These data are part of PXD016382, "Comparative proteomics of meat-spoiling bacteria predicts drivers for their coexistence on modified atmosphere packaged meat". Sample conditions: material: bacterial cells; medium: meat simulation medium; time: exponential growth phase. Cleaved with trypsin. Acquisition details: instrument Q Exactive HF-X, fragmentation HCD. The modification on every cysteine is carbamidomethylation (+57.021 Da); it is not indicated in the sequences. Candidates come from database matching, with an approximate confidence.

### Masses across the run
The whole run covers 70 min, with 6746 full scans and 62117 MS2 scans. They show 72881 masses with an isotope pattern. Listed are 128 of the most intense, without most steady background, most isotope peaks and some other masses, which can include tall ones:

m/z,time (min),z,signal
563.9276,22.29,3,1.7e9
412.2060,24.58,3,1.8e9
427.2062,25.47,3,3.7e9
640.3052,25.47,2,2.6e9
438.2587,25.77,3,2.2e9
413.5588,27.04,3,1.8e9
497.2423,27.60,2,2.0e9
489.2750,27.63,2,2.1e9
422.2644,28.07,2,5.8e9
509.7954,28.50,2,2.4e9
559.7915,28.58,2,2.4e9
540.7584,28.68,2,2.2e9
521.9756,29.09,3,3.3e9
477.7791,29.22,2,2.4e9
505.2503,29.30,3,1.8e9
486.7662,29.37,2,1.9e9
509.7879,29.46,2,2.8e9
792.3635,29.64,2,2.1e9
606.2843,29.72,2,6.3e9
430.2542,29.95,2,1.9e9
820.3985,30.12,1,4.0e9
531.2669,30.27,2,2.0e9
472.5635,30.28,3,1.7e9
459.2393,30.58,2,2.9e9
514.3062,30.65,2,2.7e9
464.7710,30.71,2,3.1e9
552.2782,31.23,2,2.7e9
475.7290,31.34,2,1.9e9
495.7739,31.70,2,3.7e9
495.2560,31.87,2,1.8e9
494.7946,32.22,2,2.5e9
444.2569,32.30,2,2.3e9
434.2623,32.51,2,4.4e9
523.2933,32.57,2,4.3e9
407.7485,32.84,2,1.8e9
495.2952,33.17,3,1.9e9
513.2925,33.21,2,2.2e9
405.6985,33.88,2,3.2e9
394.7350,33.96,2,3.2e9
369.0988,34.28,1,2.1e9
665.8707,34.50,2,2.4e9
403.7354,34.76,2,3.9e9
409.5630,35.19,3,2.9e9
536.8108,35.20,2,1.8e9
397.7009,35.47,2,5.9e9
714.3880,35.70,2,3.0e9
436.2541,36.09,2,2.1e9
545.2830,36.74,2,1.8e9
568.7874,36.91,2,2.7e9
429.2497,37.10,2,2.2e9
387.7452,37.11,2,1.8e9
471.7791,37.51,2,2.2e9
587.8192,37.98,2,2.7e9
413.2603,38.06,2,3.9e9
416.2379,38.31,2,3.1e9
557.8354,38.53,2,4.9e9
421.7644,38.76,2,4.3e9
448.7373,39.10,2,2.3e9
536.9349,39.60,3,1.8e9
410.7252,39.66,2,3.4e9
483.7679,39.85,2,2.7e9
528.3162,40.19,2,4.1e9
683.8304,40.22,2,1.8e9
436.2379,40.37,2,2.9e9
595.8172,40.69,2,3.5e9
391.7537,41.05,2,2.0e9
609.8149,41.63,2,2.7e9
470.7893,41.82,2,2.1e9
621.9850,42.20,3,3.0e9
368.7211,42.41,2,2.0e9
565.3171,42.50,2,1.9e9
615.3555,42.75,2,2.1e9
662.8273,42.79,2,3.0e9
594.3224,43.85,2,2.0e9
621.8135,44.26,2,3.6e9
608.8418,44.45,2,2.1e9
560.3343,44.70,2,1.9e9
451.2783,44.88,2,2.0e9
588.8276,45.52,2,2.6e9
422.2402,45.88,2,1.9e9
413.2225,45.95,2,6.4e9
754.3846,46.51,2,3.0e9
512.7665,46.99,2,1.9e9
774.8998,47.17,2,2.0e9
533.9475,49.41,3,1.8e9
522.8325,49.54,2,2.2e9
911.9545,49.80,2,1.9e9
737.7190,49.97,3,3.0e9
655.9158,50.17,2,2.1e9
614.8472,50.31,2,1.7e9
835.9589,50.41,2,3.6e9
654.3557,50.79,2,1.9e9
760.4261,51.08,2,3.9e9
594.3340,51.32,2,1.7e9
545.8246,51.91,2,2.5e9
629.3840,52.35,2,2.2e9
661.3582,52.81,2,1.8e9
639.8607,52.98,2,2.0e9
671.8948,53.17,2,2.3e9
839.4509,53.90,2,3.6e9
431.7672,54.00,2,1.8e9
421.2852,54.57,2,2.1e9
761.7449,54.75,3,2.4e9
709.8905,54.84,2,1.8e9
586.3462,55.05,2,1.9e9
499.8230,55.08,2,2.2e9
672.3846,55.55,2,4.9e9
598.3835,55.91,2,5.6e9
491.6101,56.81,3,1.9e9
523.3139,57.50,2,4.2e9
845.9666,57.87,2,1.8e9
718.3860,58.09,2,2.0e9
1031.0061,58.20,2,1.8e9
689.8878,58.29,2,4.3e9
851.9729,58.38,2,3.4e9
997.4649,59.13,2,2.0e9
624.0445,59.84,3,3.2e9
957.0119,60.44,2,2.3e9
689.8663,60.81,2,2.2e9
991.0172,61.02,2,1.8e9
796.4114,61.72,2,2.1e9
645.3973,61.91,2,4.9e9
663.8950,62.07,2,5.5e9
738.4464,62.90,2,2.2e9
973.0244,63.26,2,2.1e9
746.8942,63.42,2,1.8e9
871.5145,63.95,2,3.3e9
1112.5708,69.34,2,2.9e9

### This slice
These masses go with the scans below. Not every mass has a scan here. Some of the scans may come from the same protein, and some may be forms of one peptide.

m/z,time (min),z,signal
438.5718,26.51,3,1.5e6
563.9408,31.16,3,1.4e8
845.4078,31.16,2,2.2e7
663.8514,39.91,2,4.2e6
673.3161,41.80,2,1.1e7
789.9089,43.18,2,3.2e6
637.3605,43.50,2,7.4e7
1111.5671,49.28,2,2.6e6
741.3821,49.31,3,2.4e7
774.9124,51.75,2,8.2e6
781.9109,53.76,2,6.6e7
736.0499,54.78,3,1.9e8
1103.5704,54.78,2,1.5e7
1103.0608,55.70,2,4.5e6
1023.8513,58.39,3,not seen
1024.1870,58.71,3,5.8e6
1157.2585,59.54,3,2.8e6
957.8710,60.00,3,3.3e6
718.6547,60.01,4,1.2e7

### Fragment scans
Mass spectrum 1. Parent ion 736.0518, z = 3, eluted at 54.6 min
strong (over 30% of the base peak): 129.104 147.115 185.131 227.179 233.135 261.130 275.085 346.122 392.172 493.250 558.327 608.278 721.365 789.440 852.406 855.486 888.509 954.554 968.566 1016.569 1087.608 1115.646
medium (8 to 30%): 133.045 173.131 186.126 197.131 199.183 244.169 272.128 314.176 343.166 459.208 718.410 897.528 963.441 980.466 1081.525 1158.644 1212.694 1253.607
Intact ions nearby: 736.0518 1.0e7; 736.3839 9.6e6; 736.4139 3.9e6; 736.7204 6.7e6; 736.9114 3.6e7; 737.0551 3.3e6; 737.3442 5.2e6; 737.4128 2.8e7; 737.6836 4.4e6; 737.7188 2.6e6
Candidates:
- CNALGKPVITATQMLDSMQK (almost certain)
Fragment assignments: 129.10 [y1-H2O] | 133.05 [a1] | 147.12 [y1] | 275.09 [b2] | 346.12 [b3] | 459.21 [b4] | 493.25 [y4] | 608.28 [y5] | 721.37 [y6] | 852.41 [y7] | 963.44 [y8-NH3] | 980.47 [y8] | 1081.53 [y9] | 1253.61 [y11]
Probable second peptide in the scan: IAEAAGAVAVMALER (2+, m/z 736.41): 185.13 [b2] | 314.18 [b3] | 789.44 [y7] | 888.51 [y8] | 1016.57 [y10] | 1087.61 [y11] | 1158.64 [y12]

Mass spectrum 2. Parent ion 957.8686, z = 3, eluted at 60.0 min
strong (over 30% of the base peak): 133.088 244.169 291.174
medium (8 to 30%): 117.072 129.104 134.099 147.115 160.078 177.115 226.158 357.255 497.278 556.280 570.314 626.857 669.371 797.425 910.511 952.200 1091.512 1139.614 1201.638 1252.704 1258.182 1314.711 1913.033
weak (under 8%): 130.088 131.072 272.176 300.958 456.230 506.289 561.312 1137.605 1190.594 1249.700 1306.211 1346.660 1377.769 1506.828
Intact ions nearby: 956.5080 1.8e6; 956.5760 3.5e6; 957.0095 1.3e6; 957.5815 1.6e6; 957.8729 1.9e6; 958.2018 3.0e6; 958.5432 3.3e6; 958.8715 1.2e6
Candidates:
- RPSDVLEITQILEENNATHIQIIPK (highly likely)
Fragment assignments: 129.10 [y1-H2O] | 130.09 [y1-NH3] | 147.12 [y1] | 226.16 [y2-H2O] | 244.17 [y2] | 357.26 [y3] | 456.23 [b4] | 497.28 [b9-H2O^2+] | 506.29 [b9^2+] | 561.31 [b10-H2O^2+] | 570.31 [b10^2+] | 626.86 [b11^2+] | 797.43 [b7] | 910.51 [b8] | 952.20 [precursor-NH3^3+] | 1137.61 [b20^2+] | 1139.61 [b10] | 1201.64 [b21^2+] | 1252.70 [b11] | 1258.18 [b22^2+] | 1306.21 [b23-NH3^2+] | 1314.71 [b23^2+] | 1377.77 [y12]

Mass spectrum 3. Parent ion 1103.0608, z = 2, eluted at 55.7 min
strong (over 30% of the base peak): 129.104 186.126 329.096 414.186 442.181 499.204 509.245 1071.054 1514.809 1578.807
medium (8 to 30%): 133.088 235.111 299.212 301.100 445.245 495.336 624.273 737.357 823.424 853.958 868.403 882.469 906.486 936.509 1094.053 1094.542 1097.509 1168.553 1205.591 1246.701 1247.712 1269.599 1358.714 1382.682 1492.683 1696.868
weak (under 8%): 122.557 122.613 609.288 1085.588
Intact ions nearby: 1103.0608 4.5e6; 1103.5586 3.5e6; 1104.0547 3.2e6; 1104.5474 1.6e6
Candidates:
- CN[Ammonia-loss]ALGKPVITATQMLDSM[Oxidation]QK (more likely than not)
Fragment assignments: 129.10 [y1-H2O] | 186.13 [internal-GK] | 299.21 [internal-LGK] | 301.10 [a3] | 329.10 [b3] | 414.19 [a4] | 442.18 [b4] | 445.25 [y4-CH4SO] | 499.20 [b5] | 509.25 [y4] | 609.29 [b6-H2O] | 624.27 [y5] | 737.36 [y6] | 823.42 [b8] | 853.96 [y15^2+] | 868.40 [y7] | 882.47 [y16^2+] | 936.51 [b9] | 1071.05 [precursor-CH4SO^2+] | 1094.05 [precursor-H2O^2+] | 1094.54 [precursor-NH3^2+] | 1097.51 [y9] | 1168.55 [y10] | 1269.60 [y11] | 1382.68 [y12] | 1514.81 [y14-CH4SO] | 1578.81 [y14] | 1696.87 [b16]

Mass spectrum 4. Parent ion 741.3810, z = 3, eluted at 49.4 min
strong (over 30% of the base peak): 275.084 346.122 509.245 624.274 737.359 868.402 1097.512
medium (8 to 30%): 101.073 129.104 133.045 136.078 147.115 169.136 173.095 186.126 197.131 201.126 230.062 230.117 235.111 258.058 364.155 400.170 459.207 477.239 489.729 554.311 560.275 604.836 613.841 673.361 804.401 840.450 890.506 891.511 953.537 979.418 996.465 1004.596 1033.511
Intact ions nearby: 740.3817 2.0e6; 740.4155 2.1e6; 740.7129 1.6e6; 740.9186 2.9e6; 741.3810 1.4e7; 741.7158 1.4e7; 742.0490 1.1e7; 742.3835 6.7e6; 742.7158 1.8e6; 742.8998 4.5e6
Against scan 1, this peptide measures about 15.99 Da heavier. Shared peaks include scan 1's b2, b3, b4 and y1. Shifted by that mass: scan 1's y4 to 509.25, y5 to 624.27, y6 to 737.36, y7 to 868.40, y8 to 996.47.
Candidates:
- CNALGKPVITATQMLDSM[Oxidation]QK (almost certain)
Fragment assignments: 101.07 [Q immonium] | 129.10 [y1-H2O] | 133.05 [a1] | 147.12 [y1] | 169.14 [internal-PV-CO] | 173.10 [internal-TA] | 186.13 [internal-GK] | 197.13 [internal-PV] | 230.12 [internal-TQ] | 258.06 [b2-NH3] | 275.08 [b2] | 346.12 [b3] | 459.21 [b4] | 489.73 [y8-H2O^2+] | 509.25 [y4] | 554.31 [b11-H2O^2+] | 560.28 [y5-CH4SO] | 604.84 [b12-H2O^2+] | 613.84 [b12^2+] | 624.27 [y5] | 673.36 [y6-CH4SO] | 737.36 [y6] | 804.40 [y7-CH4SO] | 840.45 [b8] | 868.40 [y7] | 953.54 [b9] | 996.47 [y8] | 1033.51 [y9-CH4SO] | 1097.51 [y9]

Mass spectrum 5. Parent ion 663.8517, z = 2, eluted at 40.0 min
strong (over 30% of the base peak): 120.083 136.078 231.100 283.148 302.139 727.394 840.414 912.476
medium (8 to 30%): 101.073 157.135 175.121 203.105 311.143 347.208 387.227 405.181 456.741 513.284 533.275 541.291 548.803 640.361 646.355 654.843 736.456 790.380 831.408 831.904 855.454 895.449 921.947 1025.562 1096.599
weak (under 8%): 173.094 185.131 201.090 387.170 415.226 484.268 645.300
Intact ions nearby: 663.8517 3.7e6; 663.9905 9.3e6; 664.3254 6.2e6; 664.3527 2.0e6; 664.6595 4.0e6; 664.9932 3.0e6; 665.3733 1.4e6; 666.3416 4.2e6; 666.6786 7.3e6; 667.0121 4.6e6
Candidates:
- TEAIGQSVGHTAR (almost certain)
Fragment assignments: 101.07 [Q immonium] | 157.14 [internal-AI-CO] | 173.09 [internal-TA] | 175.12 [y1] | 185.13 [internal-AI] | 201.09 [internal-EA] | 203.11 [a2] | 231.10 [b2] | 302.14 [b3] | 347.21 [y3] | 387.23 [a4] | 415.23 [b4] | 456.74 [y9^2+] | 484.27 [y4] | 513.28 [y10^2+] | 541.29 [y5] | 548.80 [y11^2+] | 640.36 [y6] | 654.84 [precursor-H2O^2+] | 727.39 [y7] | 855.45 [y8] | 895.45 [y9-NH3] | 912.48 [y9] | 1025.56 [y10] | 1096.60 [y11]

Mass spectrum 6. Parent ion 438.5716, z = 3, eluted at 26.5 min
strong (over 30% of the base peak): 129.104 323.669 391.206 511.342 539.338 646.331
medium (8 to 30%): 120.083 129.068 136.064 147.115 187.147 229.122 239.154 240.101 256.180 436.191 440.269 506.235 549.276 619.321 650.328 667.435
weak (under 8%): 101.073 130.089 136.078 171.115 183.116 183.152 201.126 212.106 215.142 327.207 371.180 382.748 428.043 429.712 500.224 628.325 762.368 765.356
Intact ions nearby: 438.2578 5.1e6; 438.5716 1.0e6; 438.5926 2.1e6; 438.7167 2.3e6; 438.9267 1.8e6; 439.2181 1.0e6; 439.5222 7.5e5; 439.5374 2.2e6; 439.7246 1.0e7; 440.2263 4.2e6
Candidates:
- TIVAATESGHTAR (less likely)
Fragment assignments: 187.15 [a2] | 215.14 [b2] | 429.71 [y8^2+] | 628.33 [y6]

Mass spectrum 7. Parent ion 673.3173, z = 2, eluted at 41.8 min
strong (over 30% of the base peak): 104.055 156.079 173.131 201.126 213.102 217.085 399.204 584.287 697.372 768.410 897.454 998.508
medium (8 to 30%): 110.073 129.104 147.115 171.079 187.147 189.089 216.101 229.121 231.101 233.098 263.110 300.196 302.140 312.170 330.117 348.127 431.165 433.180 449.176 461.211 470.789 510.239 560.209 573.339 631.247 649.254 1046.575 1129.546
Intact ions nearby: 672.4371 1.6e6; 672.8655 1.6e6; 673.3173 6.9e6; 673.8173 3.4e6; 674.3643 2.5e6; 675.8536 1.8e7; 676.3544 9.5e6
Candidates:
- TDMTEAIGQSVGH (almost certain)
Fragment assignments: 104.06 [M immonium] | 110.07 [H immonium] | 156.08 [y1] | 189.09 [a2] | 213.10 [y2] | 216.10 [internal-QS] | 217.09 [b2] | 231.10 [internal-TE] | 233.10 [internal-MT] | 302.14 [internal-TEA] | 312.17 [y3] | 330.12 [b3-H2O] | 348.13 [b3] | 399.20 [y4] | 431.17 [b4-H2O] | 433.18 [internal-MTEA] | 449.18 [b4] | 510.24 [y5-NH3] | 560.21 [b5-H2O] | 584.29 [y6] | 631.25 [b6-H2O] | 649.25 [b6] | 697.37 [y7] | 768.41 [y8] | 897.45 [y9] | 998.51 [y10] | 1129.55 [y11]

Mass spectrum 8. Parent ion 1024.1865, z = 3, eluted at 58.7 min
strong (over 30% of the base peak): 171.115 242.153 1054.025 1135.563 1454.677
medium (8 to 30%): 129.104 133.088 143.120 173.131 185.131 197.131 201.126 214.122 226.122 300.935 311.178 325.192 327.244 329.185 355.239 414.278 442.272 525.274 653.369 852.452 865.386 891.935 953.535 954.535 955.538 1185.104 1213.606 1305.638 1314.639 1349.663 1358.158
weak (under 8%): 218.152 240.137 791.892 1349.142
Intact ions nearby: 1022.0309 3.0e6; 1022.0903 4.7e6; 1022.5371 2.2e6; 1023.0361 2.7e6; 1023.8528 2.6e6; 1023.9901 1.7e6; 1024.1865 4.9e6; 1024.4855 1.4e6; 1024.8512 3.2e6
Candidates:
- GLALSW[Oxidation]GVYPQVAEKPSSTDDMFNLATR via the M+1 peak (highly likely)
Fragment assignments: 143.12 [a2] | 171.12 [b2] | 173.13 [internal-LS-CO] | 185.13 [internal-LA] | 201.13 [internal-LS] | 226.12 [internal-PQ] | 242.15 [b3] | 311.18 [internal-AEK-H2O] | 325.19 [internal-PQV] | 327.24 [a4] | 329.19 [internal-AEK] | 355.24 [b4] | 414.28 [a5] | 442.27 [b5] | 525.27 [internal-PQVAE] | 653.37 [internal-PQVAEK] | 791.89 [y14^2+] | 852.45 [y7] | 891.94 [y16^2+] | 1054.03 [y19^2+] | 1135.56 [y20^2+] | 1213.61 [y22^2+] | 1305.64 [b24^2+] | 1314.64 [y23^2+] | 1349.14 [y24-H2O^2+] | 1358.16 [y24^2+] | 1454.68 [y13]

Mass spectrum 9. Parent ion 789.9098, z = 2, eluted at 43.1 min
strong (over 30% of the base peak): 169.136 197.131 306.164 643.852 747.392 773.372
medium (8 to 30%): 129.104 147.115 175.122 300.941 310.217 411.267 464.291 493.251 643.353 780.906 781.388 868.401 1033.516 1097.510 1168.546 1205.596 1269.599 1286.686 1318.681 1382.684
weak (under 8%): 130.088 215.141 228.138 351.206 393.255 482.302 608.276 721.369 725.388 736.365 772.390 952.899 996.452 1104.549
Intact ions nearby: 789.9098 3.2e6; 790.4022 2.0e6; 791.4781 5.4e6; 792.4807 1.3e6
Compared with scan 4, the neutral mass is about 643.32 Da lighter. Recurring here: scan 4's y1, y7, y8 and y9. Moved by the same mass: that scan's b8 to 197.13 (b2 here), b9 to 310.22 (b3 here).
Candidates:
- PVITATQM[Oxidation]LDSMQK (almost certain)
Fragment assignments: 129.10 [y1-H2O] | 130.09 [y1-NH3] | 147.12 [y1] | 169.14 [a2] | 197.13 [b2] | 215.14 [internal-IT] | 310.22 [b3] | 393.26 [b4-H2O] | 411.27 [b4] | 464.29 [b5-H2O] | 482.30 [b5] | 493.25 [y4] | 608.28 [y5] | 721.37 [y6] | 780.91 [precursor-H2O^2+] | 781.39 [precursor-NH3^2+] | 868.40 [y7] | 996.45 [y8] | 1033.52 [y9-CH4SO] | 1097.51 [y9] | 1104.55 [y10-CH4SO] | 1168.55 [y10] | 1205.60 [y11-CH4SO] | 1269.60 [y11] | 1318.68 [y12-CH4SO] | 1382.68 [y12]

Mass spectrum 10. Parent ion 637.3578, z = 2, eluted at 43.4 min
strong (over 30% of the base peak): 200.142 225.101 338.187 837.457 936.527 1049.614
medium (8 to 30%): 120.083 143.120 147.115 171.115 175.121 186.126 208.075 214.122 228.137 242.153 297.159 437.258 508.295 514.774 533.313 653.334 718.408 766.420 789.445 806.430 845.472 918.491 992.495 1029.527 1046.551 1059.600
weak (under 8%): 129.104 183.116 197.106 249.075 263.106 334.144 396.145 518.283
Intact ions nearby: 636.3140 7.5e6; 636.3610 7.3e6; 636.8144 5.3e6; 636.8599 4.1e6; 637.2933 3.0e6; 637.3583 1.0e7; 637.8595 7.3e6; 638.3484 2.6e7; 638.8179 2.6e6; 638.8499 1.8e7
Candidates:
- SHIVAITFTER (almost certain)
Fragment assignments: 120.08 [F immonium] | 143.12 [internal-VA-CO] | 171.12 [internal-VA] | 175.12 [y1] | 197.11 [a2] | 225.10 [b2] | 338.19 [b3] | 437.26 [b4] | 508.30 [b5] | 653.33 [y5] | 766.42 [y6] | 837.46 [y7] | 936.53 [y8] | 1049.61 [y9]
Probable second peptide in the scan: NIQEASIEELK (2+, m/z 637.35): 147.12 [y1] | 228.14 [b2] | 718.41 [y6] | 789.45 [y7] | 918.49 [y8] | 1046.55 [y9]

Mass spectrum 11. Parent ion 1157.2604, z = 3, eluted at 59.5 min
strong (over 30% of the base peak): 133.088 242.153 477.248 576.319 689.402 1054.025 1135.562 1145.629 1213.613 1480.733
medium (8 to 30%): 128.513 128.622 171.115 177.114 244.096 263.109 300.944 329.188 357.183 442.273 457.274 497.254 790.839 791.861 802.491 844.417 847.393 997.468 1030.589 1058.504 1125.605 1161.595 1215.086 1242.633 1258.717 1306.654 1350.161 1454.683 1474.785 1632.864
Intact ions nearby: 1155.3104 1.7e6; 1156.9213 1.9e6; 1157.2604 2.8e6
Candidates:
- QMRGLALSWGVYPQVAEKPSSTDDMFNLATR via the M+1 peak (about even)
Fragment assignments: 329.19 [y3-H2O] | 442.27 [y4-H2O] | 847.39 [y15-H2O^2+] | 1054.03 [y19^2+] | 1135.56 [y20^2+] | 1242.63 [b23-H2O^2+] | 1350.16 [y24^2+] | 1454.68 [y13]

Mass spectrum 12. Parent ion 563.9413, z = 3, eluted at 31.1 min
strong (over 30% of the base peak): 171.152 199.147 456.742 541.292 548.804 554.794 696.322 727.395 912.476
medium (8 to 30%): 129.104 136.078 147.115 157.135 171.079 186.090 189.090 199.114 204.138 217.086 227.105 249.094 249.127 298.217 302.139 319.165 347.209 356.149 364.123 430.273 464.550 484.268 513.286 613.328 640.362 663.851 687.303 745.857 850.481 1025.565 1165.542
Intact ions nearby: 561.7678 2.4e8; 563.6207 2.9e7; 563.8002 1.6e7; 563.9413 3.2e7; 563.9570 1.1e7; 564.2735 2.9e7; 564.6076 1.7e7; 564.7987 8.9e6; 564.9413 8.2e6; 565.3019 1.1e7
Relative to scan 5, the neutral mass is about 363.11 Da heavier. Recurring here: that scan's y5, y6, y7, y9, y9^2+, y10, y10^2+ and y11^2+.
Candidates:
- TDM[Oxidation]TEAIGQSVGHTAR (almost certain)
Fragment assignments: 189.09 [a2] | 217.09 [b2] | 302.14 [internal-TEA] | 347.21 [y3] | 364.12 [b3] | 456.74 [y9^2+] | 484.27 [y4] | 513.29 [y10^2+] | 541.29 [y5] | 548.80 [y11^2+] | 613.33 [y12^2+] | 640.36 [y6] | 663.85 [y13^2+] | 727.40 [y7] | 912.48 [y9] | 1025.57 [y10]

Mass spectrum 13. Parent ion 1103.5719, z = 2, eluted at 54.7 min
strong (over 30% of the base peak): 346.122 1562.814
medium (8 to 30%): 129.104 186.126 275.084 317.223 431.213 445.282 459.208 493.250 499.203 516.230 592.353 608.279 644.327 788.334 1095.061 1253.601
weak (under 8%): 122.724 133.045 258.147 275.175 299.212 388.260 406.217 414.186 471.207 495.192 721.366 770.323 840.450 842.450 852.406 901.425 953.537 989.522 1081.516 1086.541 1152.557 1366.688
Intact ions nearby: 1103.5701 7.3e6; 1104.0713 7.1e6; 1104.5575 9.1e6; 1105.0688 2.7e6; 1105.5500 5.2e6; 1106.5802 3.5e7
Same neutral mass as scan 1, at another charge and at about the same time. Recurring here: that scan's b3, b4, y4, y5, y6, y7, y9 and y11.
Candidates:
- CNALGKPVITATQMLDSMQK (almost certain)
Fragment assignments: 129.10 [y1-H2O] | 133.05 [a1] | 186.13 [internal-GK] | 258.15 [y2-NH3] | 275.08 [b2] | 275.18 [y2] | 299.21 [internal-LGK] | 346.12 [b3] | 406.22 [y3] | 431.21 [a4] | 459.21 [b4] | 493.25 [y4] | 499.20 [b5-NH3] | 516.23 [b5] | 608.28 [y5] | 644.33 [b6] | 721.37 [y6] | 840.45 [b8] | 852.41 [y7] | 953.54 [b9] | 1081.52 [y9] | 1095.06 [precursor-NH3^2+] | 1152.56 [y10] | 1253.60 [y11] | 1366.69 [y12] | 1562.81 [y14]

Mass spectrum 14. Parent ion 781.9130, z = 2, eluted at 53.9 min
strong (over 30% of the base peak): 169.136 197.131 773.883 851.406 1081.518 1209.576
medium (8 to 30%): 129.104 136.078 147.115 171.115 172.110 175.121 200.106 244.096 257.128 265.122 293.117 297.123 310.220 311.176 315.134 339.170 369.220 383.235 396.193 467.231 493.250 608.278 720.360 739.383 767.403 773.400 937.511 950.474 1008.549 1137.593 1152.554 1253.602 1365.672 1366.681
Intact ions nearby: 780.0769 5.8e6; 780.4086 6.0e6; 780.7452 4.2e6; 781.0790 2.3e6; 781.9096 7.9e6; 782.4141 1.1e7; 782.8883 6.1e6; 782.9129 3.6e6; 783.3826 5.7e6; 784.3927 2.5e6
Relative to scan 9, the neutral mass is about 15.99 Da lighter. Shared peaks include scan 9's b2, b3, y1, y4 and y5. Shifted by that mass: scan 9's y9 to 1081.52, y10 to 1152.55, y11 to 1253.60, y12 to 1366.68.
Candidates:
- PVITATQMLDSMQK (almost certain)
Fragment assignments: 129.10 [y1-H2O] | 147.12 [y1] | 169.14 [a2] | 197.13 [b2] | 310.22 [b3] | 493.25 [y4] | 608.28 [y5] | 773.40 [precursor-NH3^2+] | 1081.52 [y9] | 1152.55 [y10] | 1253.60 [y11] | 1366.68 [y12]

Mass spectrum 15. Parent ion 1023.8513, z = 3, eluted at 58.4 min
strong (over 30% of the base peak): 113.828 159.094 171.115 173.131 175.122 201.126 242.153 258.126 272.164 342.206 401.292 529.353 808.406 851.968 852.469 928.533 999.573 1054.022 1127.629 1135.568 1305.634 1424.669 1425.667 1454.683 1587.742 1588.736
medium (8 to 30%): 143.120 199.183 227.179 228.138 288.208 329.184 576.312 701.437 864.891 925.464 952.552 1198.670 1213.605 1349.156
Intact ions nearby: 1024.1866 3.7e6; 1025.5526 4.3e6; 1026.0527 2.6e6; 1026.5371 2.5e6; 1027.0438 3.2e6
Candidates:
- GLALSW[Oxidation]GVYPQVAEKPSSTDDMFNLATR (about even)
Fragment assignments: 143.12 [a2] | 159.09 [W immonium] | 171.12 [b2] | 175.12 [y1] | 242.15 [b3] | 272.16 [internal-ALS] | 329.18 [internal-AEK] | 1054.02 [y19^2+] | 1135.57 [y20^2+] | 1213.61 [y22^2+] | 1305.63 [b24^2+] | 1349.16 [y24-H2O^2+] | 1454.68 [y13]

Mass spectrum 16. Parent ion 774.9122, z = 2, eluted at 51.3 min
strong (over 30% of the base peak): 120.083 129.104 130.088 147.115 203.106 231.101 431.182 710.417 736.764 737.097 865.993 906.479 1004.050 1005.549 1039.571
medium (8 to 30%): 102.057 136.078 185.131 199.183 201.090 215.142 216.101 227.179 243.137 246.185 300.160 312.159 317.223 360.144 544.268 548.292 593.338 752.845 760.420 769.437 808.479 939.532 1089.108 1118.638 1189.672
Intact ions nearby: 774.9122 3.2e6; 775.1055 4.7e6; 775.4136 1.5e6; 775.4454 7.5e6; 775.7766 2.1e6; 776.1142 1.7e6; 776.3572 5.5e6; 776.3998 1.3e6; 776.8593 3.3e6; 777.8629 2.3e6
Candidates:
- TEEALVNQDAFALK (highly likely)
Fragment assignments: 102.06 [E immonium] | 120.08 [F immonium] | 129.10 [y1-H2O] | 130.09 [y1-NH3] | 147.12 [y1] | 203.11 [a2] | 231.10 [b2] | 360.14 [b3] | 431.18 [b4] | 544.27 [b5] | 906.48 [y8] | 1005.55 [y9] | 1118.64 [y10] | 1189.67 [y11]

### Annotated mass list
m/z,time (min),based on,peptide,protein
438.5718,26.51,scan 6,TIVAATESGHTAR (only a guess),"pyk, if the peptide is right"
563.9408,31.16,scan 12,TDM[Oxidation]TEAIGQSVGHTAR,pyk
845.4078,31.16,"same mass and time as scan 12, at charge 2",TDM[Oxidation]TEAIGQSVGHTAR,pyk
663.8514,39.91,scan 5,TEAIGQSVGHTAR,pyk
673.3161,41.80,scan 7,TDMTEAIGQSVGH,pyk
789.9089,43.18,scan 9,PVITATQM[Oxidation]LDSMQK,pyk
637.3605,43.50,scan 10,SHIVAITFTER,pyk
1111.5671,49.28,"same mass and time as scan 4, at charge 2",CNALGKPVITATQMLDSM[Oxidation]QK,pyk
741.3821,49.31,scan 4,CNALGKPVITATQMLDSM[Oxidation]QK,pyk
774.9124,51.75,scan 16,TEEALVNQDAFALK,pyk
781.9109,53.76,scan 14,PVITATQMLDSMQK,pyk
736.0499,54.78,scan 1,CNALGKPVITATQMLDSMQK,pyk
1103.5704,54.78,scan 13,CNALGKPVITATQMLDSMQK,pyk
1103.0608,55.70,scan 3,CN[Ammonia-loss]ALGKPVITATQMLDSM[Oxidation]QK (uncertain),"pyk, if the peptide is right"
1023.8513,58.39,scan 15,GLALSW[Oxidation]GVYPQVAEKPSSTDDMFNLATR (only a guess),"pyk, if the peptide is right"
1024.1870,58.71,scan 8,GLALSW[Oxidation]GVYPQVAEKPSSTDDMFNLATR via the M+1 peak,pyk
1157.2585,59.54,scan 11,QMRGLALSWGVYPQVAEKPSSTDDMFNLATR via the M+1 peak (only a guess),"pyk, if the peptide is right"
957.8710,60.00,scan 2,RPSDVLEITQILEENNATHIQIIPK,pyk
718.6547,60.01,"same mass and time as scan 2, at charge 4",RPSDVLEITQILEENNATHIQIIPK,pyk

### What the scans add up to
- Scans 1, 2, 4, 5, 7, 8, 9, 10, 12, 13, 14 and 16: 9 peptides of Pyruvate kinase (pyk, A0A2R8A0K1). These scans cover residues 196-220, 267-286, 335-348, 353-368, 395-405 and 409-436 of its 585 residues. Scans 3, 6, 11 and 15 may belong here too.